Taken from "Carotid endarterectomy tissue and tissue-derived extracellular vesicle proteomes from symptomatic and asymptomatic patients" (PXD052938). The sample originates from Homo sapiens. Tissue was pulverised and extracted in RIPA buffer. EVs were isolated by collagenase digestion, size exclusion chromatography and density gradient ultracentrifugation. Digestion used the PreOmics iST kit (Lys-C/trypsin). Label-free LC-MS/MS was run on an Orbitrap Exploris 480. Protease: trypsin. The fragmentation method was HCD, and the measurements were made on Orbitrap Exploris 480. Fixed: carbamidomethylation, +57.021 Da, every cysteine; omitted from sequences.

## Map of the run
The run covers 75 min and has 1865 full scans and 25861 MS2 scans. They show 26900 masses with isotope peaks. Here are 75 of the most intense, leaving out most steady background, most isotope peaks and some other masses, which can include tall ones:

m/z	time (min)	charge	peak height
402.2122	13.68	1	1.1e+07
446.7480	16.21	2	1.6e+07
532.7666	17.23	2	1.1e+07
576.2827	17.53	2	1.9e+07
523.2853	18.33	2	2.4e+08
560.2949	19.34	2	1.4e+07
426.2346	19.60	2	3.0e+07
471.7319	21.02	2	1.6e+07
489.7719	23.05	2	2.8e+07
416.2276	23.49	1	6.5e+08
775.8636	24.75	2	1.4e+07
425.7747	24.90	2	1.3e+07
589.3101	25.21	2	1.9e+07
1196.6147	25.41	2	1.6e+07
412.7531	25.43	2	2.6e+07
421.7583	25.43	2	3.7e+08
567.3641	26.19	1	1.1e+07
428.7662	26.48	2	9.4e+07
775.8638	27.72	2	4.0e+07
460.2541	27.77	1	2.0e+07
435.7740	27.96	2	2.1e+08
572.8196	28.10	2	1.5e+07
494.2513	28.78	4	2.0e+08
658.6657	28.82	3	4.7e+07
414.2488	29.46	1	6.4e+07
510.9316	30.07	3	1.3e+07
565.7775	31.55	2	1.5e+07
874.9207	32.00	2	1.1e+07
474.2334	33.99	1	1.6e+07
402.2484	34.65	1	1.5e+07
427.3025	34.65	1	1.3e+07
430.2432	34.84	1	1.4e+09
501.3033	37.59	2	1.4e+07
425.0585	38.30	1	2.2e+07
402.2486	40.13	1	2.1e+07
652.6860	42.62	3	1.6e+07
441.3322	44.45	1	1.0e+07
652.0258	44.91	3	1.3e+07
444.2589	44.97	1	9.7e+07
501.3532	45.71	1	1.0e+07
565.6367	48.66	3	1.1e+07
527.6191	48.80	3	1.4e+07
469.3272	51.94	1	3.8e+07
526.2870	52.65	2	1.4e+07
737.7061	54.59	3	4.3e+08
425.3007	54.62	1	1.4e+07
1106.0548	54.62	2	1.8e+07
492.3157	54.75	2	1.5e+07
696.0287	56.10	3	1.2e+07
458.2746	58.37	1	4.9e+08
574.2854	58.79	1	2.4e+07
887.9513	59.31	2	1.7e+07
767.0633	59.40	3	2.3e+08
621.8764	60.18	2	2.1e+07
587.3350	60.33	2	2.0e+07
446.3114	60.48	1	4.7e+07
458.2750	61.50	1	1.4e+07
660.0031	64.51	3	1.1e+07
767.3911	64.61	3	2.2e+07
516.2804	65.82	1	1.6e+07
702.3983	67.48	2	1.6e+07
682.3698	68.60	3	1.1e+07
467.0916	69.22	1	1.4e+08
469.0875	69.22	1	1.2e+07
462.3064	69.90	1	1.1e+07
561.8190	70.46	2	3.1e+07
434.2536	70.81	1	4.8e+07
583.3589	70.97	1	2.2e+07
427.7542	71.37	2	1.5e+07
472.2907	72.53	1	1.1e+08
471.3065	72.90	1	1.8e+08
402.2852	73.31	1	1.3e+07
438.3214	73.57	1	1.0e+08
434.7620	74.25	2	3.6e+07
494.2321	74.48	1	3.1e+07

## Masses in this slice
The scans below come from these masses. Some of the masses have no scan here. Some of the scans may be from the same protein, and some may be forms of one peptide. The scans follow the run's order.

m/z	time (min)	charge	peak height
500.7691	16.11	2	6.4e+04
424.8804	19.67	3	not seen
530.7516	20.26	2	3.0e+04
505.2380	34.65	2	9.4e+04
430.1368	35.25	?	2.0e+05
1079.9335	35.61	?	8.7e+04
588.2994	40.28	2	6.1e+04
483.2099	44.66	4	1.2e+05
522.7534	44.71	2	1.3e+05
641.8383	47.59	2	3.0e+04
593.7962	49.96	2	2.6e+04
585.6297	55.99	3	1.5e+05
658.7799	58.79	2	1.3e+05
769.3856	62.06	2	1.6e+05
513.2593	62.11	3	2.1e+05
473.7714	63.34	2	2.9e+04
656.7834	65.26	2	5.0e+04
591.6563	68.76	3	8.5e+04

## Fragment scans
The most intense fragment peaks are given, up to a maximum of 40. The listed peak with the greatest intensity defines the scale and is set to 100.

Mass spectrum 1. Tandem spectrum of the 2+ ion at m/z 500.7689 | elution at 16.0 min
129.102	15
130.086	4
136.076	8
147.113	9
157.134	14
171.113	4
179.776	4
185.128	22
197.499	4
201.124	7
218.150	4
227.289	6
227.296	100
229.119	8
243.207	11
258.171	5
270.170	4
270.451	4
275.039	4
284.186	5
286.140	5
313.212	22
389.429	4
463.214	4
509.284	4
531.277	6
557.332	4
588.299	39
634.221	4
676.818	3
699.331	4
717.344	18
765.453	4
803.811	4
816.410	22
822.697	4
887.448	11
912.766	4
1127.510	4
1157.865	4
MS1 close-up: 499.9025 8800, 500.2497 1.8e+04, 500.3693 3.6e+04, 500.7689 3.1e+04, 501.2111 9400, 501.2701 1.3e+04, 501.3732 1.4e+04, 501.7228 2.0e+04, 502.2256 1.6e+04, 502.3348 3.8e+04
Ion assignments:
ion	m/z
y6	588.299
y8	816.410
b2	185.128
y7	717.344
y1-H2O	129.102
a2	157.134
y9	887.448
y1	147.113
internal-VE	229.119
y2-NH3	201.124
y5	531.277
y6-NH3²⁺	286.140
y7-H2O	699.331
y2	218.150
y1-NH3	130.086
internal-AV	171.113
Proposed peptide: LAVEGPSEAK
Confidence: confident
From: Filamin-A (FLNA, P21333)

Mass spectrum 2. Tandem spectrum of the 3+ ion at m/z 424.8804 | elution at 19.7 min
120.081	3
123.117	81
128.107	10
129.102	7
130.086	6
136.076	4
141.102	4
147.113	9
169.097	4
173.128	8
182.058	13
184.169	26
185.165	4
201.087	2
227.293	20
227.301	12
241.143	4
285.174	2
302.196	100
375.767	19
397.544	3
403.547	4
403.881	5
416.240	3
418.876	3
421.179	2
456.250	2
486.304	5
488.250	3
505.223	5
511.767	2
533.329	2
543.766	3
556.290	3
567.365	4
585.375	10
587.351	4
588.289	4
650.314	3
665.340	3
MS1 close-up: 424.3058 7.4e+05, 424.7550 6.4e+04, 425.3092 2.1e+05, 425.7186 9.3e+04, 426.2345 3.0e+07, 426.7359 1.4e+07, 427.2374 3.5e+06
Ion assignments:
ion	m/z
y1	147.113
y1-H2O	129.102
y1-NH3	130.086
precursor-CH4SO³⁺ isotope	403.881
b10-H2O²⁺	505.223
y11²⁺	588.289
a2	141.102
precursor-CH4SO³⁺	403.547
b2	169.097
y11-CH4SO²⁺	556.290
precursor-H2O³⁺	418.876
y9²⁺	488.250
y10-H2O²⁺	543.766
b8²⁺	421.179
y9-CH4SO²⁺	456.250
y5	533.329
Proposed peptide: PAEM(ox)GTHTVSVK
Confidence: likely
From: Filamin-A (FLNA, P21333), if the peptide is right

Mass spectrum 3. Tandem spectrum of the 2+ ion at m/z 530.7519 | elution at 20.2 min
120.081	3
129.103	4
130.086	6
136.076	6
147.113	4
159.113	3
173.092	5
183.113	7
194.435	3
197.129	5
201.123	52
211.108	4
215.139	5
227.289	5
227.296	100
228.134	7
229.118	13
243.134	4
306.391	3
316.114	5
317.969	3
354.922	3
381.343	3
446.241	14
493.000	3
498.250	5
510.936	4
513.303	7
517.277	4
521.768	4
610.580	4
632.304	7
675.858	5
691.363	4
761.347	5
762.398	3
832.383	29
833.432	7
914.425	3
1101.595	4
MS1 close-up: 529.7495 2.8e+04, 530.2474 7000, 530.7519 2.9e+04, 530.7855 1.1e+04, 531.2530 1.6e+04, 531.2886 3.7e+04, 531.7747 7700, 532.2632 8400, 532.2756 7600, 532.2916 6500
Ion assignments:
ion	m/z
a2	201.123
y7	832.383
y3	446.241
b2	229.118
y5	632.304
y1-NH3	130.086
y6	761.347
internal-AED	316.114
y1	147.113
y1-H2O	129.103
y4	517.277
b2-H2O	211.108
Proposed peptide: DLAEDAPW(ox)K
Confidence: possible
Lower-ranked matches: DLAEDAP(ox)WK (unlikely)
The doubt is over which residue is modified.
From: Filamin-A (FLNA, P21333) (or a close relative), if the peptide is right

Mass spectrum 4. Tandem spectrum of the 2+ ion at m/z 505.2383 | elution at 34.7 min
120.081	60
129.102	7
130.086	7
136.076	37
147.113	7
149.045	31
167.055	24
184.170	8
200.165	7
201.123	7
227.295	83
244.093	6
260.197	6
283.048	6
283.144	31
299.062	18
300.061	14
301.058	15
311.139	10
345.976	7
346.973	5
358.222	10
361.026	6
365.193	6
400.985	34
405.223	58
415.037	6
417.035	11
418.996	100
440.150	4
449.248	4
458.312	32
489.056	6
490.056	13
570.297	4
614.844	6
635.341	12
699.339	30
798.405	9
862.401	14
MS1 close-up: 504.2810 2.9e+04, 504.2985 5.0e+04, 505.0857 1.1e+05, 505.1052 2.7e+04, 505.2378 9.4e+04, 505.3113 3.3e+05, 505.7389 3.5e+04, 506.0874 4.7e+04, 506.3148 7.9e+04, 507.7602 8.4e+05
Ion assignments:
ion	m/z
imm F	120.081
imm Y	136.076
a2	283.144
y5	699.339
y6	862.401
y5-CH4SO	635.341
b2	311.139
y6-CH4SO	798.405
y1-H2O	129.102
y1	147.113
y1-NH3	130.086
y2	260.197
y4	570.297
internal-EYM(ox)	440.150
Proposed peptide: FYEYM(ox)LK
Confidence: confident
From: Sodium/hydrogen exchanger 6 (SLC9A6, Q92581)

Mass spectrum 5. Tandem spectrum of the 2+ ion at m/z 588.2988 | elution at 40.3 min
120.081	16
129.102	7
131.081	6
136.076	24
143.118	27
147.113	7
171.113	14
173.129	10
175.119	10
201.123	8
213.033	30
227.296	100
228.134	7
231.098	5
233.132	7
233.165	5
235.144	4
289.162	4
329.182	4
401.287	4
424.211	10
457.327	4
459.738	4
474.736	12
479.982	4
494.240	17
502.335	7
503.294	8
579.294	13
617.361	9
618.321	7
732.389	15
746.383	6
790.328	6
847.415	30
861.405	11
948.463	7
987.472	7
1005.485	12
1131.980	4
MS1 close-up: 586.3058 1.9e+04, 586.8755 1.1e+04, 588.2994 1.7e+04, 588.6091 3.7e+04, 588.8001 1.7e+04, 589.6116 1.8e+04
Ion assignments:
ion	m/z
y7	847.415
a2	143.118
y9-H2O²⁺	494.240
y6	732.389
b2	171.113
precursor-H2O²⁺	579.294
y8²⁺	474.736
y9	1005.485
y1	175.119
y7²⁺	424.211
y5	617.361
y4	502.335
b3	228.134
y9-H2O	987.472
y8	948.463
b4	329.182
y3	401.287
Proposed peptide: GLGTDDN(deam)TLIR
Confidence: confident
From: Annexin A4 (ANXA4, P09525)

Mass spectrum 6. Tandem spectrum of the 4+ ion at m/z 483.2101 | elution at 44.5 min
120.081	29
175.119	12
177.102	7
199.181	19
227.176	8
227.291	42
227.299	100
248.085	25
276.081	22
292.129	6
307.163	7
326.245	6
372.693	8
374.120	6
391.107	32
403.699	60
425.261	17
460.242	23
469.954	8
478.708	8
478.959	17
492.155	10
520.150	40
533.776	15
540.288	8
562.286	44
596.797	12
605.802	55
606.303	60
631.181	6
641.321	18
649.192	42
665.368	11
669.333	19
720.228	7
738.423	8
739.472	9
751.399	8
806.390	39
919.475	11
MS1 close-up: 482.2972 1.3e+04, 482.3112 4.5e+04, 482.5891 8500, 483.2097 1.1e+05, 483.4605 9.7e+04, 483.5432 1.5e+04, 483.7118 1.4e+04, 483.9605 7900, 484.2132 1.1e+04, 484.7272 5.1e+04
Ion assignments:
ion	m/z
y10²⁺	562.286
y3	425.261
precursor-H2O⁴⁺ isotope	478.959
y9²⁺	533.776
y1	175.119
precursor-H2O⁴⁺	478.708
y4	540.288
Proposed peptide: DSCQGDSGGPLVCGDHLR
Confidence: probable
From: Kallikrein-6 (KLK6, Q92876)

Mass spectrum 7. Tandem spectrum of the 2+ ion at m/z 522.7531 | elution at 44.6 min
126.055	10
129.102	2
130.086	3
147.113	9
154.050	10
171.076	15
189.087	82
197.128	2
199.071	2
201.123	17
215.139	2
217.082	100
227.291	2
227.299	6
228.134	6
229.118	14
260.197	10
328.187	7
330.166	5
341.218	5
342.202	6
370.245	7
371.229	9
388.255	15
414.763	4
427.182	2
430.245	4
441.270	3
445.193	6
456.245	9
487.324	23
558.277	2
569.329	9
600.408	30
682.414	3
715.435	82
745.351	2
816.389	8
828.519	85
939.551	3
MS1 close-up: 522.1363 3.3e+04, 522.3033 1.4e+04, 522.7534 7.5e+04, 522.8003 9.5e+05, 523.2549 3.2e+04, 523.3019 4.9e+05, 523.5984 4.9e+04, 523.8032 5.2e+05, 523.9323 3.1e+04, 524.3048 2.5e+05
Ion assignments:
ion	m/z
a2	201.123
b2	229.118
y1	147.113
y7	816.389
y3	430.245
y1-NH3	130.086
y6	745.351
y1-H2O	129.102
Proposed peptide: DLAEDAPWK
Confidence: probable
From: Filamin-A (FLNA, P21333) (or a close relative)

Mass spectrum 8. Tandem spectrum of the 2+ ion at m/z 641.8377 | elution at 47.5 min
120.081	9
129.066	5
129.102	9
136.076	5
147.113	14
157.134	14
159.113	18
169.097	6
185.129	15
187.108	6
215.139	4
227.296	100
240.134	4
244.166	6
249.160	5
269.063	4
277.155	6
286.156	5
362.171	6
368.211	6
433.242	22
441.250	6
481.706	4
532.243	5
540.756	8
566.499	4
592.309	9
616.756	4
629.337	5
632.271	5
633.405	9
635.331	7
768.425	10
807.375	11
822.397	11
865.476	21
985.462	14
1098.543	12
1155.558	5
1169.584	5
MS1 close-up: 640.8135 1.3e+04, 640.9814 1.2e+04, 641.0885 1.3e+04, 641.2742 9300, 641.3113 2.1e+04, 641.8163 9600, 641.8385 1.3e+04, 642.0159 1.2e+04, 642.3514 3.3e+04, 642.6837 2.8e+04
Ion assignments:
ion	m/z
b2	185.129
y1	147.113
a2	157.134
y8	985.462
y9	1098.543
y7	822.397
y1-H2O	129.102
y5	592.309
y10	1169.584
imm Y	136.076
Proposed peptide: IALYETPTGW(kyn)K
Confidence: probable
From: Phosphoglucomutase-1 (PGM1, P36871)

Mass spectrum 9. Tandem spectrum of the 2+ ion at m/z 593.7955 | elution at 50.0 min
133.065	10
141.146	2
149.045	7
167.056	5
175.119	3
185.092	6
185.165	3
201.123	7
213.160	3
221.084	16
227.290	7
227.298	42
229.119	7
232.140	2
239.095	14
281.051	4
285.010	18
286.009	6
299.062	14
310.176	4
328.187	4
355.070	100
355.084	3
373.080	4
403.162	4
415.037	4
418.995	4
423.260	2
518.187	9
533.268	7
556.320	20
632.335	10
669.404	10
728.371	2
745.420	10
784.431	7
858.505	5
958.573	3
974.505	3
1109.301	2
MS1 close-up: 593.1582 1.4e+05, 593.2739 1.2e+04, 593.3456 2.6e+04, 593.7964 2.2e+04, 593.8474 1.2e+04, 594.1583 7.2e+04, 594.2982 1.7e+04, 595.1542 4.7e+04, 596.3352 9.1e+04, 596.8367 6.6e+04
Ion assignments:
ion	m/z
y5	556.320
y6	669.404
b4	518.187
y7	784.431
a2	185.092
b3	403.162
y1	175.119
y8	974.505
Proposed peptide: DPW(kyn)DLPVGQR
Confidence: probable
From: Carbohydrate sulfotransferase 14 (CHST14, Q8NCH0)

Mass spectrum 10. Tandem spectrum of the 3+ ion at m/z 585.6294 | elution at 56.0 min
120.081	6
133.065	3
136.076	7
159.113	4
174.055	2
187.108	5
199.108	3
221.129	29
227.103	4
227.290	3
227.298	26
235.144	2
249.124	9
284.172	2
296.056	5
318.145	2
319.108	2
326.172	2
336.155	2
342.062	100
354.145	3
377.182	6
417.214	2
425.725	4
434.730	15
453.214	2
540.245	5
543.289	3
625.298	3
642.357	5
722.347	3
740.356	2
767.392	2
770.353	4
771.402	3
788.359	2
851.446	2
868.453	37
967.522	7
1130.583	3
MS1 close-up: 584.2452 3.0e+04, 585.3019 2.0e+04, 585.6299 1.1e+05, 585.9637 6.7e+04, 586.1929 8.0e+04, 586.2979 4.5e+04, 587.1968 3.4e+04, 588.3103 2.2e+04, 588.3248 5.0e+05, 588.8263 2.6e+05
Ion assignments:
ion	m/z
y8	868.453
a2	221.129
y8²⁺	434.730
b2	249.124
imm Y	136.076
y9	967.522
internal-SVW(kyn)	377.182
imm F	120.081
internal-SV	187.108
y6	642.357
internal-SVW(kyn)Y	540.245
internal-PE	227.103
b6-H2O	770.353
internal-SV-CO	159.113
y8-H2O²⁺	425.725
y10	1130.583
internal-W(kyn)Y	354.145
y5	543.289
internal-PE-CO	199.108
y7	771.402
b5	625.298
internal-VW(kyn)Y	453.214
b4-H2O	417.214
b3-H2O	318.145
y2	284.172
internal-VPE	326.172
b6	788.359
b3	336.155
Proposed peptide: TFSVW(kyn)YVPEVTGTHK
Confidence: probable
From: Filamin-A (FLNA, P21333)

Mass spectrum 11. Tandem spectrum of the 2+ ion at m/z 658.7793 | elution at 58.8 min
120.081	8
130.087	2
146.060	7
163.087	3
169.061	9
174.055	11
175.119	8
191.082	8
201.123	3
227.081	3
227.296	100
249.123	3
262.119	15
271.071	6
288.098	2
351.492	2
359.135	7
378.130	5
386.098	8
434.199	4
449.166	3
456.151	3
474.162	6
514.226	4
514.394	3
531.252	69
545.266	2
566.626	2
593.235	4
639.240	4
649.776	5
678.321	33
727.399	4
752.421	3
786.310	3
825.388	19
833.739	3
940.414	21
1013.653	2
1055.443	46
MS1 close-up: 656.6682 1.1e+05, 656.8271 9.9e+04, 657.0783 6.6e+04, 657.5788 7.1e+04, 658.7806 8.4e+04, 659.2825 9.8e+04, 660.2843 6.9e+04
Ion assignments:
ion	m/z
y5	531.252
y9	1055.443
y6	678.321
y8	940.414
y7	825.388
b2	262.119
imm F	120.081
y1	175.119
b3-H2O	359.135
b4-H2O	474.162
internal-DDF	378.130
precursor-H2O²⁺	649.776
y5-NH3	514.226
y4	434.199
b5	639.240
b6	786.310
Proposed peptide: AW(kyn)DDFFPGSDR
Confidence: probable
From: PRA1 family protein 3 (ARL6IP5, O75915)

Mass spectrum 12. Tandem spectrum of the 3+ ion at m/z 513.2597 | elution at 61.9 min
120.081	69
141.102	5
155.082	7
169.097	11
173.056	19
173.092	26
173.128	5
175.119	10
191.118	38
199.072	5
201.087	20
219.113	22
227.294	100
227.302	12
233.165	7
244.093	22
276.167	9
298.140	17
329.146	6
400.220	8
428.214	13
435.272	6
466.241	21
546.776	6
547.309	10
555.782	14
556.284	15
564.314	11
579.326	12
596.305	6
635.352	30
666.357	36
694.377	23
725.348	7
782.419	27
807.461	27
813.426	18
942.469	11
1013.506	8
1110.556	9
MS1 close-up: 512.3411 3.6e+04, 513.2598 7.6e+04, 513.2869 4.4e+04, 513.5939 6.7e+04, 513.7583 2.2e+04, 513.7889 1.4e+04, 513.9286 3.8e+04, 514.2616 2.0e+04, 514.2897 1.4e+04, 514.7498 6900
Ion assignments:
ion	m/z
imm F	120.081
y5	666.357
a2	173.092
y3	466.241
b2	201.087
y6	813.426
internal-PAE	298.140
y9²⁺ isotope	556.284
y9²⁺	555.782
b5	428.214
y4	579.326
y7	942.469
internal-PA	169.097
y1	175.119
y9	1110.556
y2	276.167
y8	1013.506
a5	400.220
b8	725.348
b4	329.146
b7	596.305
y9-H2O²⁺	546.776
internal-PA-CO	141.102
Proposed peptide: AEAGVPAEFSIW(kyn)TR
Confidence: probable
From: Filamin-A (FLNA, P21333)

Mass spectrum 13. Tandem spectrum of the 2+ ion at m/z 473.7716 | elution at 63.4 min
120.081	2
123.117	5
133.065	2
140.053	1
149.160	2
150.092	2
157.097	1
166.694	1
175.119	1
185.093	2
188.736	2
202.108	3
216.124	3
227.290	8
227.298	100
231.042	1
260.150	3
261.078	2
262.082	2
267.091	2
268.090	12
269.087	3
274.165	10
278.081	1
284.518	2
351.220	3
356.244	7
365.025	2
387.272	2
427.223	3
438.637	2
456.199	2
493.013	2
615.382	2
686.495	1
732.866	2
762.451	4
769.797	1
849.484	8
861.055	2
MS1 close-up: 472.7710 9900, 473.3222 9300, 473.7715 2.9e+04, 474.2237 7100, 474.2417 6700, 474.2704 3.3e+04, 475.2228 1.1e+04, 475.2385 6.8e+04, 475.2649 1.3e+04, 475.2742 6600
Ion assignments:
ion	m/z
y7	849.484
y6	762.451
y5	615.382
imm F	120.081
b2	185.093
y3	387.272
a2	157.097
y1	175.119
Proposed peptide: PSFLDLVR
Confidence: likely
From: Solute carrier family 22 member 3 (SLC22A3, O75751) (or a close relative), if the peptide is right

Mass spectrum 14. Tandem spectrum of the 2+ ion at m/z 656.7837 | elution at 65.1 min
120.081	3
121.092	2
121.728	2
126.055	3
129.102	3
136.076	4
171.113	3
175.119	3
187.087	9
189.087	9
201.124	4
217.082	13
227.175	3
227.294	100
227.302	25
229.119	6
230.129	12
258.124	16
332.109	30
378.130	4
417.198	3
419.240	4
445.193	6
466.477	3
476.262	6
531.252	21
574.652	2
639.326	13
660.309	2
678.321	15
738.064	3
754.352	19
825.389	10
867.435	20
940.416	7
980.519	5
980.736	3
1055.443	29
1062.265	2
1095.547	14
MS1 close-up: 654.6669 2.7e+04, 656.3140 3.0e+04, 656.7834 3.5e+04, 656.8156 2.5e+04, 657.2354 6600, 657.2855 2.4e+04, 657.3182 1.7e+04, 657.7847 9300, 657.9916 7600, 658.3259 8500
Relative to scan 11, the neutral mass is about 3.99 Da lighter. Recurring here: that scan's y1, y5, y6, y7, y8 and y9. Shifted by that mass: scan 11's b2 to 258.124.
Ion assignments:
ion	m/z
y9	1055.443
y5	531.252
b2	258.124
y6	678.321
a2	230.129
y7	825.389
y8	940.416
internal-DDF	378.130
y1	175.119
imm F	120.081
y6-H2O	660.309
Proposed peptide: AWDDFFPGSDR
Confidence: confident
From: PRA1 family protein 3 (ARL6IP5, O75915)
Further peaks fit a co-eluting peptide: SEDLLDYGPFR [z=2] - b2 217.082, b3 332.109, y3 419.240, b4 445.193, y4 476.262, y5 639.326, y6 754.352, y7 867.435, y8 980.519, y9 1095.547

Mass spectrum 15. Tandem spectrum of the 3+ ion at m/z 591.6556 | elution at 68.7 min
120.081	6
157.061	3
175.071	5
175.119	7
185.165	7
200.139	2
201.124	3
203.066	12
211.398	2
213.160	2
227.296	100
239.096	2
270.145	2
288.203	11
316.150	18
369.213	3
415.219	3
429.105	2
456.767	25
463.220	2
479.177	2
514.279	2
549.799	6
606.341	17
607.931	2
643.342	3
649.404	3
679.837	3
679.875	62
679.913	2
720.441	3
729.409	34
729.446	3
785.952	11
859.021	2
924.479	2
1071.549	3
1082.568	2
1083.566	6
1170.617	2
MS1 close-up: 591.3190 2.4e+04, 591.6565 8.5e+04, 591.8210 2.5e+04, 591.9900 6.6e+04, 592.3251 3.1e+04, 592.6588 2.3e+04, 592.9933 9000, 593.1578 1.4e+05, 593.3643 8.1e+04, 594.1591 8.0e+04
Ion assignments:
ion	m/z
y11²⁺	679.875
y12²⁺	729.409
y7²⁺	456.767
b3	316.150
y10²⁺	606.341
b2	203.066
y2	288.203
y13²⁺	785.952
y1	175.119
internal-LV-CO	185.165
y9²⁺	549.799
imm F	120.081
a2	175.071
b4	415.219
y5	643.342
y8²⁺	514.279
internal-LV	213.160
Proposed peptide: SDLVFLADLRPEEIR
Confidence: confident
From: Carbohydrate sulfotransferase 14 (CHST14, Q8NCH0)

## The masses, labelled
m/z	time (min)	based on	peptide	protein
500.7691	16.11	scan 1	LAVEGPSEAK	FLNA
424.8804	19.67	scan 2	PAEM(ox)GTHTVSVK (uncertain)	FLNA, if the peptide is right
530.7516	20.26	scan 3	DLAEDAPW(ox)K (only a guess)	FLNA (or a close relative), if the peptide is right
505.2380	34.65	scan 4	FYEYM(ox)LK	SLC9A6
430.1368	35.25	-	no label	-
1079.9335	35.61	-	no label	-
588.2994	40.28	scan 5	GLGTDDN(deam)TLIR	ANXA4
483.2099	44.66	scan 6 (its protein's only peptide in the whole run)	DSCQGDSGGPLVCGDHLR	KLK6 (rests on one peptide)
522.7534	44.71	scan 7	DLAEDAPWK	FLNA (or a close relative)
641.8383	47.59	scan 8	IALYETPTGW(kyn)K	PGM1
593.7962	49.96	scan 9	DPW(kyn)DLPVGQR	CHST14
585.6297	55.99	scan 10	TFSVW(kyn)YVPEVTGTHK	FLNA
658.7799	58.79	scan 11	AW(kyn)DDFFPGSDR	ARL6IP5
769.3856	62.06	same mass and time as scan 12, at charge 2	AEAGVPAEFSIW(kyn)TR	FLNA
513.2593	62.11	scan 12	AEAGVPAEFSIW(kyn)TR	FLNA
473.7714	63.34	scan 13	PSFLDLVR (uncertain)	SLC22A3 (or a close relative), if the peptide is right
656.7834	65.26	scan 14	AWDDFFPGSDR	ARL6IP5
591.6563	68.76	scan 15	SDLVFLADLRPEEIR	CHST14

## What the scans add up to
- Scans 1, 7, 10 and 12: 4 peptides of Filamin-A (FLNA, P21333). These scans cover residues 34-42, 341-355, 1390-1399 and 2251-2264 of its 2647 residues. 1 of the peptides could also come from a close relative. Scans 2 and 3 may belong here too.
- Scans 9 and 15: 2 peptides of Carbohydrate sulfotransferase 14 (CHST14, Q8NCH0). These scans cover residues 125-134 and 186-200 of its 376 residues.